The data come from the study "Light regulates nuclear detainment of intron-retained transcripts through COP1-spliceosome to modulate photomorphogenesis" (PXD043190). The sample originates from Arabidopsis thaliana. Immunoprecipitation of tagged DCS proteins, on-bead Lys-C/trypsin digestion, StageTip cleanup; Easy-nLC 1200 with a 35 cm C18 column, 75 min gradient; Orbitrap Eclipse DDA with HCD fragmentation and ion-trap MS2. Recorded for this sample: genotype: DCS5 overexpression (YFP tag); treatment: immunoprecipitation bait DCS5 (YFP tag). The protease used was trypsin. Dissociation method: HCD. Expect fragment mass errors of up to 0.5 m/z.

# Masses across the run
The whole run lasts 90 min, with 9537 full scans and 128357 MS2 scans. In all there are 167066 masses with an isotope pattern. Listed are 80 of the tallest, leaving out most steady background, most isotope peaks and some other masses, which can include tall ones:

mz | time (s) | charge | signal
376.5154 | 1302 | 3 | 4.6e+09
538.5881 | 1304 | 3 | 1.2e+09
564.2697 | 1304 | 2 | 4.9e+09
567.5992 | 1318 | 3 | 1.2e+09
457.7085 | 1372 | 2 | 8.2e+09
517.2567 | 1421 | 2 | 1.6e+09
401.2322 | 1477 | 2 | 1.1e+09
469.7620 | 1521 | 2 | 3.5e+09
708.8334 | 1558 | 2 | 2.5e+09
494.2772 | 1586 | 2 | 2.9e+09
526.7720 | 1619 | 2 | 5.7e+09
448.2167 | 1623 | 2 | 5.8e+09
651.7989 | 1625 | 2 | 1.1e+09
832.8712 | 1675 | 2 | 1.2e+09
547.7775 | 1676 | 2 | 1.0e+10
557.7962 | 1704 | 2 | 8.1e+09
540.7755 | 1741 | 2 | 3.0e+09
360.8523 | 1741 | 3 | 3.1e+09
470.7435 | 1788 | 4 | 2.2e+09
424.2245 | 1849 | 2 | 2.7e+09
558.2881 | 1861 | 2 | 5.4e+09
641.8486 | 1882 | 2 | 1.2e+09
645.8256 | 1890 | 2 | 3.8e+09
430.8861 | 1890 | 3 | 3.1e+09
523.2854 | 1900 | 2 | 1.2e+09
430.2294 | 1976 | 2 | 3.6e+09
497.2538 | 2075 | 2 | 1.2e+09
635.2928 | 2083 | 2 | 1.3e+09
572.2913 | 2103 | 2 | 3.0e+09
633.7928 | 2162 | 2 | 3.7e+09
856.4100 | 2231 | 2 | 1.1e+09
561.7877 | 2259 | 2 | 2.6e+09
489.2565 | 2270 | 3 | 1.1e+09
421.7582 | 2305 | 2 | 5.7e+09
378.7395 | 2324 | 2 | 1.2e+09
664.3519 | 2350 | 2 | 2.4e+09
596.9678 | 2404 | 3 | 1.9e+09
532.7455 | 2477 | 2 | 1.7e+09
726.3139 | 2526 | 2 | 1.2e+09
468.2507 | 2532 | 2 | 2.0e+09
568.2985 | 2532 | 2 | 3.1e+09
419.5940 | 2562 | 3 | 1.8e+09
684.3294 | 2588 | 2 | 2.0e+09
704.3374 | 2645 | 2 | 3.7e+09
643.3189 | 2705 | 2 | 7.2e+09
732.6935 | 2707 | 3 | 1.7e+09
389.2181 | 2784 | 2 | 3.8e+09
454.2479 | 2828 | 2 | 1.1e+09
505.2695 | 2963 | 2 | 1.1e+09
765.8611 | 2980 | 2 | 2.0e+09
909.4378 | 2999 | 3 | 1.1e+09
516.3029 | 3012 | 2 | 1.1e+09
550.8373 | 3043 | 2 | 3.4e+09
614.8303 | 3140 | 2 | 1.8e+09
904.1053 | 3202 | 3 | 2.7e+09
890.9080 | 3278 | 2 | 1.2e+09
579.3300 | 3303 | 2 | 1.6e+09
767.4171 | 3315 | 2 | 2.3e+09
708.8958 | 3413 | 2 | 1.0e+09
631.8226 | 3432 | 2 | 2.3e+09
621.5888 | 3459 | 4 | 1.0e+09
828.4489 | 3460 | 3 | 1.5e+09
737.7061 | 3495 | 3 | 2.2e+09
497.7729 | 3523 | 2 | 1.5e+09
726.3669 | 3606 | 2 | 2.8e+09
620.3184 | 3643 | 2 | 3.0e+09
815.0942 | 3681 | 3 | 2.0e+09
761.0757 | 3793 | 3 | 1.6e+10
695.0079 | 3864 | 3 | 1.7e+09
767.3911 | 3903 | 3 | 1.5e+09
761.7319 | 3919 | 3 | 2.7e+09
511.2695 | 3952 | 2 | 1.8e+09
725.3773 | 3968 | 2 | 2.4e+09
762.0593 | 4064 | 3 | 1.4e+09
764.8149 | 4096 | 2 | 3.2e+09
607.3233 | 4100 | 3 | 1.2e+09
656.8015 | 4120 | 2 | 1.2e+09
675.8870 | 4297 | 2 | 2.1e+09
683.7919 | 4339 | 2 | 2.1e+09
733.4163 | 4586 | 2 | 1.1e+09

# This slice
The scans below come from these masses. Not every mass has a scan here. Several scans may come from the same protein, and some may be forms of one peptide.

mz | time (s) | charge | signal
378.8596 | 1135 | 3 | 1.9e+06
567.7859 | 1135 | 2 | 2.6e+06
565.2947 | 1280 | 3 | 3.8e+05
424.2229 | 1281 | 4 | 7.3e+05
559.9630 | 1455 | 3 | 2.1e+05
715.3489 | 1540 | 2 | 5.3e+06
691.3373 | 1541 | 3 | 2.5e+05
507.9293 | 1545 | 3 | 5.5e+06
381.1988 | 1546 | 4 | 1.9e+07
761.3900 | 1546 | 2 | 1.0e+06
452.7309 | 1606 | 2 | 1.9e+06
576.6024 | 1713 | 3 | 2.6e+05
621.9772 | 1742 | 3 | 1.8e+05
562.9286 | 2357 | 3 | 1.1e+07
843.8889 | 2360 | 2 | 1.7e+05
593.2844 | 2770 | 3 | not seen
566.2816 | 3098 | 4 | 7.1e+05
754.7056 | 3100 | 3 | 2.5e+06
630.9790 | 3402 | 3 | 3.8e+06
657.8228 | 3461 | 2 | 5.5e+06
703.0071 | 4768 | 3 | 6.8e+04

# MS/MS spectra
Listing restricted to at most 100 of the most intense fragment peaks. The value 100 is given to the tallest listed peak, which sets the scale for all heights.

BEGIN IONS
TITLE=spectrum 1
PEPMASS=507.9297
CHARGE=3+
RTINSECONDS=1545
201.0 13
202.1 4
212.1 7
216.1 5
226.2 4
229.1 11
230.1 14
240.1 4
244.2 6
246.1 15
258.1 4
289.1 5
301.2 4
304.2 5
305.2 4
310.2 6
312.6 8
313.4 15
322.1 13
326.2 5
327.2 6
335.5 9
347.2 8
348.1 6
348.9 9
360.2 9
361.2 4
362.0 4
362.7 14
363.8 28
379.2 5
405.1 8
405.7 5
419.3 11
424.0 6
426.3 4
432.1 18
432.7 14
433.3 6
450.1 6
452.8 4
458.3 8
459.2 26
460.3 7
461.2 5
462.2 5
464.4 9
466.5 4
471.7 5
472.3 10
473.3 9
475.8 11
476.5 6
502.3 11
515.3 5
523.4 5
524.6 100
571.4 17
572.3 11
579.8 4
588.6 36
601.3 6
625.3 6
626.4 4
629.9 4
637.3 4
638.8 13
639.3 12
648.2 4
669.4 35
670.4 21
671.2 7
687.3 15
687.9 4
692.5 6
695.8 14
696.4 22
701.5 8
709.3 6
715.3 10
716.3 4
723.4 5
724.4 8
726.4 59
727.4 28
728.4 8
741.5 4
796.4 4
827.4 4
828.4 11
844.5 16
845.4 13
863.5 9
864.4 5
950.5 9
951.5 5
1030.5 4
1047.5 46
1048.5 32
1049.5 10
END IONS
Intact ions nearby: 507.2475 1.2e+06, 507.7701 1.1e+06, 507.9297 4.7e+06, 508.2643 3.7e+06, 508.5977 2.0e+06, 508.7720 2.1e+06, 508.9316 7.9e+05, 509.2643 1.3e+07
ID: MNTKPSHGPIHFR, secure, 99%
Source protein: Large ribosomal subunit protein uL13z (RPL13AA, Q9SFU1) (or a close relative)
Fragment ions:
ion	m/z
y9++	524.6
y6	726.4
y9	1047.5
y10++	588.6
y5	669.4
y9 iso1	1048.5
y6 iso1	727.4
y6++	363.8
y3	459.2
y7++	432.1
b2	246.1
y12++	695.8
y3++	230.1
y2	322.1
y11++	638.8
y4 or b5	572.3
y8++ or b9++	475.8
b2-NH3 or b4-H2O++	229.1
y12+++	464.4
y7	863.5
y8 or b9	950.5
b3	347.2
y3 iso1	460.3
y2-H2O	304.2
y7 iso1	864.4
b7	796.4

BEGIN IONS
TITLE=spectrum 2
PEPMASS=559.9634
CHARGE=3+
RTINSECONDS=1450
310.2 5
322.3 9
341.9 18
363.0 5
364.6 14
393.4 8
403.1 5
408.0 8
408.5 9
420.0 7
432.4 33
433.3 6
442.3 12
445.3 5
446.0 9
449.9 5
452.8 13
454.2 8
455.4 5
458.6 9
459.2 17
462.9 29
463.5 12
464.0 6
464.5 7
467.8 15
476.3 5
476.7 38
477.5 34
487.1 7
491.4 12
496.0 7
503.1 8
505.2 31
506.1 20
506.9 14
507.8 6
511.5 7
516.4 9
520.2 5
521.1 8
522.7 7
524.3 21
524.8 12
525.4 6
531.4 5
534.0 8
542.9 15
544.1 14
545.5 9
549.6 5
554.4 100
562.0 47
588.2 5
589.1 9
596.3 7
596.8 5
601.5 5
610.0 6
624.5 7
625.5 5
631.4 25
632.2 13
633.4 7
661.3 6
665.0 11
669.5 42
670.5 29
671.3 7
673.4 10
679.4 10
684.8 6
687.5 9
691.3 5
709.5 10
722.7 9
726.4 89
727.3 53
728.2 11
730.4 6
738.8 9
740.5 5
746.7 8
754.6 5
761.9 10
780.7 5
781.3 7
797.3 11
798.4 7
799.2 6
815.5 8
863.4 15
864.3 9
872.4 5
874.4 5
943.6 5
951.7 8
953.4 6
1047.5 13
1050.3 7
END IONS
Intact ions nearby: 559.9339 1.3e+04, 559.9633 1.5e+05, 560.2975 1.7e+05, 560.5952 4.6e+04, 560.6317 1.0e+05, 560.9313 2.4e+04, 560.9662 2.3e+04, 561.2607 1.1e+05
Relative to scan 1, this peptide measures about 156.10 Da heavier. Recurring here: scan 1's y2, y3, y5, y6, y7++, y9 and y9++.
ID: RMNTKPSHGPIHFR, secure, 99%
Source protein: Large ribosomal subunit protein uL13z (RPL13AA, Q9SFU1) (or a close relative)
Fragment ions:
ion	m/z
y6	726.4
y6 iso1	727.3
y5	669.5
b8++	476.7
y7++	432.4
b9++	505.2
b5	631.4
y9++	524.3
y3	459.2
y9	1047.5
b5 iso1	632.2
y13++	761.9
b7++	408.5
y2	322.3
b7	815.5

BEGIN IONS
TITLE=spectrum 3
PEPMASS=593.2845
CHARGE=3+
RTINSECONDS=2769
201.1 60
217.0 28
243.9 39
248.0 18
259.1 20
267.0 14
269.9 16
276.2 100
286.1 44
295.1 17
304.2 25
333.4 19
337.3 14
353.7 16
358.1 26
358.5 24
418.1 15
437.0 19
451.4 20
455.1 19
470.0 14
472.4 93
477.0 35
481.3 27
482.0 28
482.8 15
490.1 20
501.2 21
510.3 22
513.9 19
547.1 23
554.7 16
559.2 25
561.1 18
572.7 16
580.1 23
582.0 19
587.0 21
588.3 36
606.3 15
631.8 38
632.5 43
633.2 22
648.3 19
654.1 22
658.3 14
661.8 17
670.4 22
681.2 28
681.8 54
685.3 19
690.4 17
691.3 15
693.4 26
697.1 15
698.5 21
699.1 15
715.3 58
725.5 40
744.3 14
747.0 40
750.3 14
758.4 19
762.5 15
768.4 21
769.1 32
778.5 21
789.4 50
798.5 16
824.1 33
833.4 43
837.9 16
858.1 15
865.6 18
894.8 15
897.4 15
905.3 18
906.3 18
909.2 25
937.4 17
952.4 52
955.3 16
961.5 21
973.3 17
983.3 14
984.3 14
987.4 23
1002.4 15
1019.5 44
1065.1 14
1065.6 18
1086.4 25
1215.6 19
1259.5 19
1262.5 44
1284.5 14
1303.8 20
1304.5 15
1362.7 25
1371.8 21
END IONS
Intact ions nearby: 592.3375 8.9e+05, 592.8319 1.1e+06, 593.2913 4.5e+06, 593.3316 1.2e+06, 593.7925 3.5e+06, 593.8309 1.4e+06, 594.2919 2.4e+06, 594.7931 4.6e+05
ID: LSSEVGWNHYDTIKE, secure, 99%
Source protein: Large ribosomal subunit protein uL13z (RPL13AA, Q9SFU1) (or a close relative)
Fragment ions:
ion	m/z
y2	276.2
b2	201.1
y11++	681.8
y13++	789.4
y8	1019.5
y10	1262.5
y14++	833.4
y10++	631.8
y8++	510.3
y6	768.4
y4	490.1
y7	905.3
y6-H2O	750.3

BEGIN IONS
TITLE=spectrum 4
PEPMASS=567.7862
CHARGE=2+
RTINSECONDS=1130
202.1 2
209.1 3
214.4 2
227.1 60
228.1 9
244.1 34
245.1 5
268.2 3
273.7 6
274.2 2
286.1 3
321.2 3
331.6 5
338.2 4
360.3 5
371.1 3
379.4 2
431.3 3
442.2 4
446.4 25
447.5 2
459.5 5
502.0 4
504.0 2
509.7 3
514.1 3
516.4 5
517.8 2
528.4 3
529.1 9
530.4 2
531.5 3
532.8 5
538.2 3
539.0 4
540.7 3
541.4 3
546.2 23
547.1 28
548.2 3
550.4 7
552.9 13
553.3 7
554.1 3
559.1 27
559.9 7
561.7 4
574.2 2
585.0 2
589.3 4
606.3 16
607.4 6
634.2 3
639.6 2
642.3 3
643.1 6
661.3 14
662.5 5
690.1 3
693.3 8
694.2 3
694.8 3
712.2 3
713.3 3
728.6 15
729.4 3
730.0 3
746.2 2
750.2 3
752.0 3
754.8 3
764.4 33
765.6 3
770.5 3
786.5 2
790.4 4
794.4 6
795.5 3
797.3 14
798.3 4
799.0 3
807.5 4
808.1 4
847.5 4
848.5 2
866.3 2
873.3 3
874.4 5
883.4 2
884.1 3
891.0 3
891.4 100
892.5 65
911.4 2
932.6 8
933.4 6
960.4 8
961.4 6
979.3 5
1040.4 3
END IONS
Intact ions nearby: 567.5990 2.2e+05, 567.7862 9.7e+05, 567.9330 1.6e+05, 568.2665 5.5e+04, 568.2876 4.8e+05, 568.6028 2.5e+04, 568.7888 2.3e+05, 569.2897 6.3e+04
ID: SRPTSPGGGYR, secure, 99%
Source protein: Probable plastid-lipid-associated protein 8, chloroplastic (PAP8, Q941D3)
Fragment ions:
ion	m/z
y9	891.4
y9 iso1	892.5
b2-NH3	227.1
b2	244.1
precursor-H2O++	559.1
y9++	446.4
y6	606.3
b9	797.3
b5	529.1
y7	693.3
b10	960.4
b10 iso1	961.4
y8	794.4
y6 iso1	607.4
b9 iso1	798.3
y2	338.2
b4	442.2
y7 iso1	694.2
y8 iso1	795.5
y2-NH3	321.2

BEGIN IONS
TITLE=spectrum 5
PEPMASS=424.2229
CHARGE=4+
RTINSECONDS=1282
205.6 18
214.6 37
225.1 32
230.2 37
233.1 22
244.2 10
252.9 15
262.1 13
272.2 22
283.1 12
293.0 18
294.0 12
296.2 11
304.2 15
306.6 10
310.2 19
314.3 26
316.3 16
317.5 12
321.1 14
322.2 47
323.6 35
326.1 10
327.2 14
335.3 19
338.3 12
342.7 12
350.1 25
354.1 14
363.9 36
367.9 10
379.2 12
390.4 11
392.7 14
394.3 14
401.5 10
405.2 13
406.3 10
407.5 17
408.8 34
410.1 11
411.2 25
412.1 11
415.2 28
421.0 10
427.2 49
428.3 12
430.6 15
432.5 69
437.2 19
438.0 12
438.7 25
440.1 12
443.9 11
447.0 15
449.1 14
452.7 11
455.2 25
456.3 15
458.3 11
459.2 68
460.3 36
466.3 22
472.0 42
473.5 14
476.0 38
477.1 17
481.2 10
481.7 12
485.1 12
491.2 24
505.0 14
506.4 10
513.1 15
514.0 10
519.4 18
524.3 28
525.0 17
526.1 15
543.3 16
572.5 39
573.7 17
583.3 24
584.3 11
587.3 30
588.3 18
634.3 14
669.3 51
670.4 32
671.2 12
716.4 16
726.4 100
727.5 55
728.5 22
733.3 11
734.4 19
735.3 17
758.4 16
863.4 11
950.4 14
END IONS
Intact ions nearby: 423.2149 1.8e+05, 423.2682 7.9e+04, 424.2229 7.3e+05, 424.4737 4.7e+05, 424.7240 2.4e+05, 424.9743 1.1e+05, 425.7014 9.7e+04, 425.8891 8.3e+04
Against scan 2, this peptide measures about 15.99 Da heavier. Recurring here: scan 2's y2, y3, y5, y6, y7++ and y9++. Shifted by that mass, divided by the ion's charge: that scan's b8++ to 485.1.
ID: RM(ox)NTKPSHGPIHFR, secure, 99%
Source protein: Large ribosomal subunit protein uL13z (RPL13AA, Q9SFU1) (or a close relative)
Fragment ions:
ion	m/z
y6	726.4
y7++	432.5
y3	459.2
y6 iso1	727.5
y5	669.3
y2	322.2
y4	572.5
y8++	476.0
y3++	230.2
y9++	524.3
b4	519.4
y4 iso1	573.7
b2	304.2
y8	950.4
b8++	485.1
y7	863.4

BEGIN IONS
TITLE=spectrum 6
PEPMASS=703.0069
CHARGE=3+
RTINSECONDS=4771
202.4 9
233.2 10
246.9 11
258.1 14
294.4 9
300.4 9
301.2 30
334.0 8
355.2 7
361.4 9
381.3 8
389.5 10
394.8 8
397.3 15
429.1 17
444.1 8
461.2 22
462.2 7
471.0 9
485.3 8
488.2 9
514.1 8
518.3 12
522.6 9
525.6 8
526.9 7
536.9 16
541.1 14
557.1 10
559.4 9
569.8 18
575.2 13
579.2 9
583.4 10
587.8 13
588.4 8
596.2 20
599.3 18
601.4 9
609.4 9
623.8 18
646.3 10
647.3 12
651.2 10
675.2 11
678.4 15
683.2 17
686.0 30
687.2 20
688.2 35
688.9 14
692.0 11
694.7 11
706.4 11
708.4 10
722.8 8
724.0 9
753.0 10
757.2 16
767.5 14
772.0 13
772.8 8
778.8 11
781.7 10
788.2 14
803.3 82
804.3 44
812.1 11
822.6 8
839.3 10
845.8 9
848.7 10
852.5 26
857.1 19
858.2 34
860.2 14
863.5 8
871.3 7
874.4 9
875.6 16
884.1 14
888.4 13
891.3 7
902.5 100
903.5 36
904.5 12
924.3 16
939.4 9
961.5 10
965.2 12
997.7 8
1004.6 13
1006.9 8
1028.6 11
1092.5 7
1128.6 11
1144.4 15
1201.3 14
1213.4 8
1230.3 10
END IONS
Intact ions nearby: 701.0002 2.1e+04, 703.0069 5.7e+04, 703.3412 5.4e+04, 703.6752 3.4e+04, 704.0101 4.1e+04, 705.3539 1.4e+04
ID: LADSNSTTNGNKDAENLVDK picked at isotope +1, probable, 95%
Source protein: Uncharacterized protein At3g49140 (At3g49140, Q0WMN5)
Fragment ions:
ion	m/z
y15++	803.3
b10 or y18++	961.5
y7++	394.8

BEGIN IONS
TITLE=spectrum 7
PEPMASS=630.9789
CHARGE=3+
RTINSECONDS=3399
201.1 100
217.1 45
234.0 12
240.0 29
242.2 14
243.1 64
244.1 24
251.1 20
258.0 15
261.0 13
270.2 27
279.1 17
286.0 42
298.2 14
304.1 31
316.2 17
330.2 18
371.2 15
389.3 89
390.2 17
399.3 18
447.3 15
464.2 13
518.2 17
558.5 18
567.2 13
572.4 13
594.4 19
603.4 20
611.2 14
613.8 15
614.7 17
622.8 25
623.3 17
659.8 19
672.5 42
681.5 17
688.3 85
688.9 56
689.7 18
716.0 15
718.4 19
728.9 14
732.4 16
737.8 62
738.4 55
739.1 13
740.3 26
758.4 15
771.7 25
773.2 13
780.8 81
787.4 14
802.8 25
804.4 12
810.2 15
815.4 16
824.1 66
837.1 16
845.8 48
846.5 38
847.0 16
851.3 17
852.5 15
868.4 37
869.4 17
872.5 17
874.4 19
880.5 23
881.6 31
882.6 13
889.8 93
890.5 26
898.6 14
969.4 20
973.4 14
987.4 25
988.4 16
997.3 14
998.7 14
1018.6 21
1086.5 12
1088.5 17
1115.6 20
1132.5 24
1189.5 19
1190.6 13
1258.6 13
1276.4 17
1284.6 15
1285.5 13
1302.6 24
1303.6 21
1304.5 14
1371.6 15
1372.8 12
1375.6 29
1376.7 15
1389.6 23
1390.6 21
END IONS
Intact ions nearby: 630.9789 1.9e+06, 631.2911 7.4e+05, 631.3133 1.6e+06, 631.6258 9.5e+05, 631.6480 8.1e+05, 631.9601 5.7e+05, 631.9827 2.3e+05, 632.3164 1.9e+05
Against scan 3, this peptide measures about 113.08 Da heavier. Shared peaks include scan 3's b2. Shifted by that mass: scan 3's y2 to 389.3 (y3 here), y4 to 603.4 (y5 here), y6 to 881.6 (y7 here), y7 to 1018.6 (y8 here), y8 to 1132.5 (y9 here).
ID: LSSEVGWNHYDTIKEL, secure, 99%
Source protein: Large ribosomal subunit protein uL13z (RPL13AA, Q9SFU1) (or a close relative)
Fragment ions:
ion	m/z
b2	201.1
y15++	889.8
y3	389.3
y11++	688.3
y12++	737.8
y14++	845.8
y7	881.6
y11	1375.6
b3-H2O	270.2
y9	1132.5
b15++ or y15-H2O++	880.5
b12	1389.6
b12 iso1	1390.6
y8	1018.6
y5	603.4
y6	718.4
y10++	659.8
b4-H2O	399.3
y3 iso1	390.2
y11 iso1	1376.7
y2	261.0
y7 iso1	882.6

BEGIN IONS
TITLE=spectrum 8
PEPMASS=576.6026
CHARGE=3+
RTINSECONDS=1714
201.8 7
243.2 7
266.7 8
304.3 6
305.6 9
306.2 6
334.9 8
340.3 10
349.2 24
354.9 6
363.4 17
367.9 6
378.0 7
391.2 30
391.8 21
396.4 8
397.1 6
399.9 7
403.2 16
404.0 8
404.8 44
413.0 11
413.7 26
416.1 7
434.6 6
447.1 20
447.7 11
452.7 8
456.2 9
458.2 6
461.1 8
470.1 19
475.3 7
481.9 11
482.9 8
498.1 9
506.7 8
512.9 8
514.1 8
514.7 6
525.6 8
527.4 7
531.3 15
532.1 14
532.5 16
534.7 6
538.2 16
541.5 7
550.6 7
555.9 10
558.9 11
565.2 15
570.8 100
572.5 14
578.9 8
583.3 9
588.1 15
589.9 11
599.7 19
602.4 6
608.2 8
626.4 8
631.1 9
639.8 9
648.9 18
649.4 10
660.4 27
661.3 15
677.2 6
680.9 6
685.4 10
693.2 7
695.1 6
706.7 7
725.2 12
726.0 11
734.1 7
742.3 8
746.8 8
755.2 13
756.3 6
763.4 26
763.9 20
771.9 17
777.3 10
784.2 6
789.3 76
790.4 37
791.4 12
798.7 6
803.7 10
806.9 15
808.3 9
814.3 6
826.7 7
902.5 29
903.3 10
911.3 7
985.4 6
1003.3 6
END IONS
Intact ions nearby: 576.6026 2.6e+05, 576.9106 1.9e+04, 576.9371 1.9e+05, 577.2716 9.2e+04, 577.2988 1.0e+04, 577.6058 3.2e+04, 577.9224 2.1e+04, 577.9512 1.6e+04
ID: DSNDRHTLEEQVER, secure, 99%
Source protein: J domain-containing protein (At3g57340, A0A384L618)
Fragment ions:
ion	m/z
y6	789.3
b7-H2O++	404.8
y6 iso1	790.4
y7	902.5
y5	660.4
y12++	763.4
b7++	413.7
y10++	648.9
y3	403.2
y13++	806.9
y4	531.3
y5 iso1	661.3
b6	725.2
y7 iso1	903.3
b13++	777.3
b7-H2O	808.3
y8-H2O	985.4
b9++	534.7
y2	304.3

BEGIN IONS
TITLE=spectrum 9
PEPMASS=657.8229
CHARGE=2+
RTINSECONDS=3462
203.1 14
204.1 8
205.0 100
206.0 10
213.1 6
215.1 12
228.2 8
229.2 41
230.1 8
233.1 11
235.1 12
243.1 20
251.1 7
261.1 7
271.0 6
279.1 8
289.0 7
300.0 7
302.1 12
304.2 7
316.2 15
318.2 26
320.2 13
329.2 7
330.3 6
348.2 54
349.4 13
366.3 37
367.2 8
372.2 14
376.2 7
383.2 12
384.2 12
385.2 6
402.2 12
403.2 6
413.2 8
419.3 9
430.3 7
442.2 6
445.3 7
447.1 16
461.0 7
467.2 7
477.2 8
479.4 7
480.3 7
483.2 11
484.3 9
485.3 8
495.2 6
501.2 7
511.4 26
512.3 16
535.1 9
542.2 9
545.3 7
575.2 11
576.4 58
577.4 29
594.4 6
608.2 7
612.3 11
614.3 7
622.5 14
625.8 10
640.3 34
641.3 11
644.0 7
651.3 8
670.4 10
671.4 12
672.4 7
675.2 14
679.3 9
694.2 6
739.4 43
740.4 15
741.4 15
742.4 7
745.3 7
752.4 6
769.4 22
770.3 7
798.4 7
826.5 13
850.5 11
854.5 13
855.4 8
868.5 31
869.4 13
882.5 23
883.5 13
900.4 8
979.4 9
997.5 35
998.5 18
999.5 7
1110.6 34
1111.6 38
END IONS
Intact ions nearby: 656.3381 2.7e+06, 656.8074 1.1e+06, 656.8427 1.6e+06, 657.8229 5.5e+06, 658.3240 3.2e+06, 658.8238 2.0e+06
ID: GM(ox)LEEYPLHPL, secure, 99%
Source protein: Tetratricopeptide repeat (TPR)-like superfamily protein (AN1_LOCUS497, A0A654E862)
Fragment ions:
ion	m/z
b2	205.0
y5	576.4
y3-H2O	348.2
y6	739.4
y2	229.2
y3	366.3
y8	997.5
y9	1110.6
y7	868.5
y5 iso1	577.4
b3	318.2
y8 iso1	998.5
b4	447.1
y6 iso1	740.4
y7 iso1	869.4
y7-H2O	850.5
a4	419.3
y3 iso1	367.2
y4	479.4

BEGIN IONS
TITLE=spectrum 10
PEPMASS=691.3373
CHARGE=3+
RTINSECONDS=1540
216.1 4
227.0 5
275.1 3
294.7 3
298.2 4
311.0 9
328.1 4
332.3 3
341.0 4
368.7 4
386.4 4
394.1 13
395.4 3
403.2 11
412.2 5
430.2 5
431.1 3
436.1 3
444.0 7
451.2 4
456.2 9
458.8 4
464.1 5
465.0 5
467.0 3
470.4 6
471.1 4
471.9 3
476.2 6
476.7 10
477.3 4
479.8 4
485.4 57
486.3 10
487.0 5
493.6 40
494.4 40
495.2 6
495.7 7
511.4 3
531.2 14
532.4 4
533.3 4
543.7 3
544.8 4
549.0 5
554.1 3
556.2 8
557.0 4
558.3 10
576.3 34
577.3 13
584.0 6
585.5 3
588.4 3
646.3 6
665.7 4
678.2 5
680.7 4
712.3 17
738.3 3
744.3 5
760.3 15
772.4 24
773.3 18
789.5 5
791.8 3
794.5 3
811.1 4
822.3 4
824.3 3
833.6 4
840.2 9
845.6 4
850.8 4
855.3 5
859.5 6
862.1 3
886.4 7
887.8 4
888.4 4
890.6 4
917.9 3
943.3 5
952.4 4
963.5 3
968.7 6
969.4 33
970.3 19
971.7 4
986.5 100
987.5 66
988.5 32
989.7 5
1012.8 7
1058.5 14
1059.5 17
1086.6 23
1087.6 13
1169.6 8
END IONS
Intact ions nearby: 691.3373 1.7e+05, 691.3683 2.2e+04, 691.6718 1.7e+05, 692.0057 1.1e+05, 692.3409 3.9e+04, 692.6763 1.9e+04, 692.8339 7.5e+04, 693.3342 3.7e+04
ID: RSGSSTPVNTVPENDGAKQQ, secure, 99%
Source protein: Calcium-dependent lipid-binding protein (CLB, Q9LEX1)
Fragment ions:
ion	m/z
y9	986.5
b10-H2O++	485.4
b6	576.3
y9-NH3 or b10-H2O	969.4
b8	772.4
b11	1086.6
y7	760.3
y5	531.2
a11	1058.5
b11 iso1	1087.6
b6 iso1	577.3
y3	403.2
b6-H2O	558.3
y4-H2O	456.2
y6	646.3
y5 iso1	532.4
b19++	963.5
y2	275.1

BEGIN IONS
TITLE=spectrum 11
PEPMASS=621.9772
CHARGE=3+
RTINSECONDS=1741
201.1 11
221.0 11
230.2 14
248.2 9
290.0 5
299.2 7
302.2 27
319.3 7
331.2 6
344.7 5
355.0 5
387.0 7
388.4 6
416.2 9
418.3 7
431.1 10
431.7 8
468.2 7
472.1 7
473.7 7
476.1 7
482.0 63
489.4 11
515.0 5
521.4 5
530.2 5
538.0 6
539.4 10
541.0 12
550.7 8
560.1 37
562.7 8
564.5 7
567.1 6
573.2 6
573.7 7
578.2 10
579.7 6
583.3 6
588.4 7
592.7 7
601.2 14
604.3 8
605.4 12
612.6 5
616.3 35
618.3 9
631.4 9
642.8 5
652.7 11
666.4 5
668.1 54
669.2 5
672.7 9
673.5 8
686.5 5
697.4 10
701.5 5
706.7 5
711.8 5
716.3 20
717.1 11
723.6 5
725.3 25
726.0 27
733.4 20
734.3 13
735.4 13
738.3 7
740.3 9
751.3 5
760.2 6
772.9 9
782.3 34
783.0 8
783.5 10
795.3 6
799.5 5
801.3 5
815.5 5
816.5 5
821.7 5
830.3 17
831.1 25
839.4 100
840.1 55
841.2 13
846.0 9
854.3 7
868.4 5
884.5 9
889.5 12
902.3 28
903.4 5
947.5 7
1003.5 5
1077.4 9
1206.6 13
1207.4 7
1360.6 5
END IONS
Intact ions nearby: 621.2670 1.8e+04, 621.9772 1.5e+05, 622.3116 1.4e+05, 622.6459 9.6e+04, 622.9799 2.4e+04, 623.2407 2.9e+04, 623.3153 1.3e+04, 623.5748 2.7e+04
ID: SVDLDKEDTKEDAVATK, secure, 99%
Source protein: Protein NETWORKED 4B (NET4B, Q84VY2)
Fragment ions:
ion	m/z
y15++	839.4
y9++	482.0
y12++	668.1
y15+++	560.1
precursor-H2O+++	616.3
y14++	782.3
b8	902.3
b3 or y3-NH3	302.2
y13++	725.3
y7	733.4
y7-NH3 or y13-H2O++	716.3
y2-H2O	230.2
y11	1206.6
y5	489.4
y8++	431.1
y10++	539.4
y2	248.2
y10	1077.4
y6	604.3
y3	319.3
y4	418.3
b5	530.2
b9	1003.5
b8 iso1	903.4

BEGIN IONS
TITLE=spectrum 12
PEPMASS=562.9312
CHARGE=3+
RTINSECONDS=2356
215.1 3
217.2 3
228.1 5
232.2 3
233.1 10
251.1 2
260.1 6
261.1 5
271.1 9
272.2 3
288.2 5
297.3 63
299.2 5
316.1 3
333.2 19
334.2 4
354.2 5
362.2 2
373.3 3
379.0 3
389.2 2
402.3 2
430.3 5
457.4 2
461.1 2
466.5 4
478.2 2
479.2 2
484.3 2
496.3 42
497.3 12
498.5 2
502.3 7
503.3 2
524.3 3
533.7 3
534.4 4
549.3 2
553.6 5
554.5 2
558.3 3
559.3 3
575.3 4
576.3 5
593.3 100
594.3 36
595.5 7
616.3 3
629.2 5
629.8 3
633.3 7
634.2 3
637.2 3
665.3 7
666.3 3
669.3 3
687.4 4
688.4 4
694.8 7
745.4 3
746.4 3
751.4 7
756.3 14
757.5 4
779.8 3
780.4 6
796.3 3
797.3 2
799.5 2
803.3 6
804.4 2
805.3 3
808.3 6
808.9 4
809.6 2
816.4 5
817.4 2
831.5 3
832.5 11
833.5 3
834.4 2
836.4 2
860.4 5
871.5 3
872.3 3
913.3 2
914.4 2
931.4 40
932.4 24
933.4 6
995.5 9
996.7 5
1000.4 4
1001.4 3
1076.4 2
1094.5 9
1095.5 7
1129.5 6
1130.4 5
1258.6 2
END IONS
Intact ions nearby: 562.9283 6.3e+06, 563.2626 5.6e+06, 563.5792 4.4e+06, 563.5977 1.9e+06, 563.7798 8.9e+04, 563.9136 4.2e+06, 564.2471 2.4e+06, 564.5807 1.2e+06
ID: AGGLMKEEDYPYTGR, secure, 99%
Source protein: Probable cysteine protease RD19C (RD19C, Q9SUL1)
Fragment ions:
ion	m/z
y5	593.3
y5++	297.3
y4	496.3
b9	931.4
y5 iso1	594.3
b9 iso1	932.4
y3	333.2
y6	756.3
y4 iso1	497.3
b10	1094.5
a4	271.1
y12++	751.4
y11++	694.8
b10 iso1	1095.5
y9	1129.5
y14++	808.3
y10++	629.2
y5-NH3	576.3
b8	816.4
b4	299.2
y9 iso1	1130.4
b5	430.3
b7	687.4
y6 iso1	757.5
y5-H2O	575.3
y8	1000.4
y13++	779.8
y7	871.5
y8 iso1	1001.4
y2	232.2
b6	558.3
b8 iso1	817.4
y4-NH3	479.2
y4-H2O	478.2
b9-H2O	913.3

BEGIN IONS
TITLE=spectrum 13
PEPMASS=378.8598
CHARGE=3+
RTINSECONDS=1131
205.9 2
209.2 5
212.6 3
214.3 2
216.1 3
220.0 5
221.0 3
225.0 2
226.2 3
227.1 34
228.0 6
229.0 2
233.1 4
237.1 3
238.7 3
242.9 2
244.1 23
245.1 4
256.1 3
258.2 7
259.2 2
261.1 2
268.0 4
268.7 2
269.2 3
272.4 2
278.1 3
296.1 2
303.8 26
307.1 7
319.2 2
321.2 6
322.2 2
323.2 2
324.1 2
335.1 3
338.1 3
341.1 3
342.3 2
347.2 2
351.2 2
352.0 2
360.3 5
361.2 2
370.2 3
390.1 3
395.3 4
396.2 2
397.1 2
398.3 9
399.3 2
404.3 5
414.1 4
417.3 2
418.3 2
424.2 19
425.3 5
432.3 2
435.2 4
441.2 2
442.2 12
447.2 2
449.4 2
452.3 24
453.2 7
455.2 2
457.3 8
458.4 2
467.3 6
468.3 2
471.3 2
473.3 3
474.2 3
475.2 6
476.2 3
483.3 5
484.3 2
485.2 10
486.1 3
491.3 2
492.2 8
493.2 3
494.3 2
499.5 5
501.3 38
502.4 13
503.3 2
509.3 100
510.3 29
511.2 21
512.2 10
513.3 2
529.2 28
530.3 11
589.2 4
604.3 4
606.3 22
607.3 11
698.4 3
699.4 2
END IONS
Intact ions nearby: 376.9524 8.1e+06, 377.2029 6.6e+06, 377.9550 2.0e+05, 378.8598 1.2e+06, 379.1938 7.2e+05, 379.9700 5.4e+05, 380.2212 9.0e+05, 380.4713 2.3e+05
The same neutral mass as scan 4, at another charge and at about the same time. Recurring here: that scan's b2, b4, b5 and y6.
ID: SRPTSPGGGYR, secure, 99%
Source protein: Probable plastid-lipid-associated protein 8, chloroplastic (PAP8, Q941D3)
Fragment ions:
ion	m/z
y5	509.3
y5 iso1	510.3
b5	529.2
y6++	303.8
y4	452.3
b2	244.1
y6	606.3
b4-H2O	424.2
b4	442.2
y6 iso1	607.3
b5 iso1	530.3
y5-NH3	492.2
y4 iso1	453.2
y3	395.3
y5-NH3 iso1	493.2

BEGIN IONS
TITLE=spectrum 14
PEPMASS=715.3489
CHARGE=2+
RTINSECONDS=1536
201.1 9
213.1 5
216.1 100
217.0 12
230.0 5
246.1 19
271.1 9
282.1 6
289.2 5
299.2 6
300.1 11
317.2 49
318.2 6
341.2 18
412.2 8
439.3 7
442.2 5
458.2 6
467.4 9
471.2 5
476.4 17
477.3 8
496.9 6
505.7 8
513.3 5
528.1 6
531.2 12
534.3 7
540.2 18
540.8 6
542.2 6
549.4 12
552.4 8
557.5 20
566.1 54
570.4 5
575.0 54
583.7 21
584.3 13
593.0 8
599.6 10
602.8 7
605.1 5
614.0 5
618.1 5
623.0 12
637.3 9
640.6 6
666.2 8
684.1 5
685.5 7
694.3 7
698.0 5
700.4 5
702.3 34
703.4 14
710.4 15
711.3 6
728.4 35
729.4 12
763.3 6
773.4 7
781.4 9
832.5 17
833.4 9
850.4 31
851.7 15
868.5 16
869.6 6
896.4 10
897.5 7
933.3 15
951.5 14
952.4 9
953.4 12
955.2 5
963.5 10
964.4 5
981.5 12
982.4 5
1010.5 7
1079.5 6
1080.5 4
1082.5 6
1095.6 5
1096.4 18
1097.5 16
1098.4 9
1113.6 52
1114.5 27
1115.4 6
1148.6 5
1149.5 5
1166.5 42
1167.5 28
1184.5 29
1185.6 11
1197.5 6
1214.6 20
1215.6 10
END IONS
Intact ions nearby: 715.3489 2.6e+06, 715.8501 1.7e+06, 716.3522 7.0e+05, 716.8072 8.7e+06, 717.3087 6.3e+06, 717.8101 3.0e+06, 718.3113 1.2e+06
ID: SQTPDKAPAGGSSIN, secure, 99%
Source protein: Chlorophyll synthase, chloroplastic (CHLG, Q38833)
Fragment ions:
ion	m/z
b2	216.1
y12	1113.6
b3	317.2
b13-H2O	1166.5
b7	728.4
y8	702.3
b13	1184.5
y12 iso1	1114.5
y12++	557.5
y13	1214.6
y2	246.1
b7-H2O	710.4
y8 iso1	703.4
b10	953.4
b12++	549.4
b7 iso1	729.4
b13 iso1	1185.6
b3-NH3	300.1
b9	896.4
y13 iso1	1215.6
b11	1010.5
y6	534.3
y9	773.4
b9 iso1	897.5
y13-NH3	1197.5
b3-H2O	299.2
b12-H2O	1079.5
a3	289.2

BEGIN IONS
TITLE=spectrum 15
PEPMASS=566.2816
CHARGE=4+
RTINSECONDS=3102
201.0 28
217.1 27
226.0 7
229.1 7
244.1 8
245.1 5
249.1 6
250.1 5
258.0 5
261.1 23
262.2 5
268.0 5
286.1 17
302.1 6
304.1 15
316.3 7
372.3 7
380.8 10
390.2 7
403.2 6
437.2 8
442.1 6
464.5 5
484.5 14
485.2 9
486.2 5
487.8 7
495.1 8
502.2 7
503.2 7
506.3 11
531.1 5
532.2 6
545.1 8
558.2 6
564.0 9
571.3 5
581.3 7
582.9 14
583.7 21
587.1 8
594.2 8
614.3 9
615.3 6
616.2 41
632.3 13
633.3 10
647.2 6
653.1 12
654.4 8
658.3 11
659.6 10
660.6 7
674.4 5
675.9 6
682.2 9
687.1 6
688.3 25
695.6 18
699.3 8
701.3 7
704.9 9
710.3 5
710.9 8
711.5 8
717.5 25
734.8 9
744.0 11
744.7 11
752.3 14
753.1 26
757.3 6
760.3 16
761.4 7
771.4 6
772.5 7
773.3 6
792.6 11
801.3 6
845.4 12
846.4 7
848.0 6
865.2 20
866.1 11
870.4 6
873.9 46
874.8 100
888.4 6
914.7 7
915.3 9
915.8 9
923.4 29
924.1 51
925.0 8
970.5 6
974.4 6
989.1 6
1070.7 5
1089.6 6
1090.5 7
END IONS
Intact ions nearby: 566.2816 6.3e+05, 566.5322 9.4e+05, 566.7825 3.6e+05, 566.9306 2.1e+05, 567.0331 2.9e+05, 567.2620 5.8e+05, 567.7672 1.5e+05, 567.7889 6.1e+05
Relative to scan 7, the neutral mass is about 371.18 Da heavier. The peaks in common include that scan's b2. Shifted by that mass, divided by the ion's charge: that scan's y2 to 632.3 (y5 here), y3 to 760.3 (y6 here), y6 to 1089.6 (y9 here), y10++ to 845.4 (y13++ here), y11++ to 873.9 (y14++ here).
ID: LSSEVGWNHYDTIKELENK, secure, 99%
Source protein: Large ribosomal subunit protein uL13z (RPL13AA, Q9SFU1)
Fragment ions:
ion	m/z
y14++	873.9
y15+++	616.2
y15++	923.4
b2	201.0
y2	261.1
y11++ or b12++	695.6
y6	760.3
y12++ or b13++	752.3
y5	632.3
y13++	845.4
y5-H2O	614.3
y13+++	564.0
y2-NH3	244.1
y6 iso1	761.4
y4	503.2
y3	390.2
y9	1089.6

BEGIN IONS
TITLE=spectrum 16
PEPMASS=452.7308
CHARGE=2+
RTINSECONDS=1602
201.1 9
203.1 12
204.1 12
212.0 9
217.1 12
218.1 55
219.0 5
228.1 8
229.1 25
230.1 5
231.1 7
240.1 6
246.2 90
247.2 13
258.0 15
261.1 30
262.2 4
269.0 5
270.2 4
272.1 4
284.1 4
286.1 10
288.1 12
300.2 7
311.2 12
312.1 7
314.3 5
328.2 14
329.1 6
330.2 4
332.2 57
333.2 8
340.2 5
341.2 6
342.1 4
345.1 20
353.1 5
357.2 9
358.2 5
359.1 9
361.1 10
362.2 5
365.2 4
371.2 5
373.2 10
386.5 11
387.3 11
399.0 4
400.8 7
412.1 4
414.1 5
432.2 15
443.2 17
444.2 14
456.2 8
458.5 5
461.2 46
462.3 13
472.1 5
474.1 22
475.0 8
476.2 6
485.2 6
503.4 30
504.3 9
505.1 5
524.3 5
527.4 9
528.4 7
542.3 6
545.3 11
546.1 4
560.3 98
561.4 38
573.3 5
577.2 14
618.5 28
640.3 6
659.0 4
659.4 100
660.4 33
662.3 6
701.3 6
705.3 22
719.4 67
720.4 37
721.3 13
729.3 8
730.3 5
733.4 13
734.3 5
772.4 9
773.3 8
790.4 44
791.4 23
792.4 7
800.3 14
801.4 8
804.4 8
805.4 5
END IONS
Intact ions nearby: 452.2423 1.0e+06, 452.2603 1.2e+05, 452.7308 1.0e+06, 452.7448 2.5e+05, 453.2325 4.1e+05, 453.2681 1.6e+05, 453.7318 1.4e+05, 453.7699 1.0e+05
ID: NMVVEAGGK, secure, 99%
Source protein: 3-isopropylmalate dehydratase large subunit, chloroplastic (IIL1, Q94AR8)
Fragment ions:
ion	m/z
y7	659.4
y6	560.3
b2	246.2
y4	332.2
a2	218.1
y5	461.2
y8	790.4
y6 iso1	561.4
y7 iso1	660.4
y3	261.1
b2-NH3	229.1
y8 iso1	791.4
b3	345.1
b3-NH3	328.2
y5 iso1	462.3
y2	204.1
y8-H2O	772.4
b2-H2O	228.1
b7	701.3
y6-H2O	542.3
b5	573.3

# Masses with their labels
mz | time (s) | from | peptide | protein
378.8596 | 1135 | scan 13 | SRPTSPGGGYR | PAP8
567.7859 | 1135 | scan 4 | SRPTSPGGGYR | PAP8
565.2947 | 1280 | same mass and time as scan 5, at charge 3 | RM(ox)NTKPSHGPIHFR | RPL13AA (or a close relative)
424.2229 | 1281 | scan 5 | RM(ox)NTKPSHGPIHFR | RPL13AA (or a close relative)
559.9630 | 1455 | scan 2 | RMNTKPSHGPIHFR | RPL13AA (or a close relative)
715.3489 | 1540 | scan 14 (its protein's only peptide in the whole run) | SQTPDKAPAGGSSIN | CHLG (rests on one peptide)
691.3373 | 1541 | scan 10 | RSGSSTPVNTVPENDGAKQQ | CLB
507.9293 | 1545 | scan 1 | MNTKPSHGPIHFR | RPL13AA (or a close relative)
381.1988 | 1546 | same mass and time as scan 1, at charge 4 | MNTKPSHGPIHFR | RPL13AA (or a close relative)
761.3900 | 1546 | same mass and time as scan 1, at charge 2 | MNTKPSHGPIHFR | RPL13AA (or a close relative)
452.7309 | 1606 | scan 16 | NMVVEAGGK | IIL1
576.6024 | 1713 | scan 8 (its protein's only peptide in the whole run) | DSNDRHTLEEQVER | J domain-containing protein (A0A384L618) (rests on one peptide)
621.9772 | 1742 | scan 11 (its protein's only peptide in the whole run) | SVDLDKEDTKEDAVATK | NET4B (rests on one peptide)
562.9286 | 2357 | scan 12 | AGGLMKEEDYPYTGR | RD19C
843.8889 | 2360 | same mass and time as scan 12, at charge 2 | AGGLMKEEDYPYTGR | RD19C
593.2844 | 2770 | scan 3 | LSSEVGWNHYDTIKE | RPL13AA (or a close relative)
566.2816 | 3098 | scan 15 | LSSEVGWNHYDTIKELENK | RPL13AA
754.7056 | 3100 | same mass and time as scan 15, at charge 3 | LSSEVGWNHYDTIKELENK | RPL13AA
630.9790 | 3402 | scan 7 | LSSEVGWNHYDTIKEL | RPL13AA (or a close relative)
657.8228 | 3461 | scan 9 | GM(ox)LEEYPLHPL | Tetratricopeptide repeat (TPR)-like superfamily protein (A0A654E862)
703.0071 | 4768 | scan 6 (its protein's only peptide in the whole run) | LADSNSTTNGNKDAENLVDK picked at isotope +1 | At3g49140 (rests on one peptide)

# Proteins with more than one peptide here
- Scans 1, 2, 3, 5, 7 and 15: 5 peptides of Large ribosomal subunit protein uL13z (RPL13AA, Q9SFU1). These scans cover residues 66-79 and 146-164 of its 206 residues. 4 of the peptides could also come from a close relative.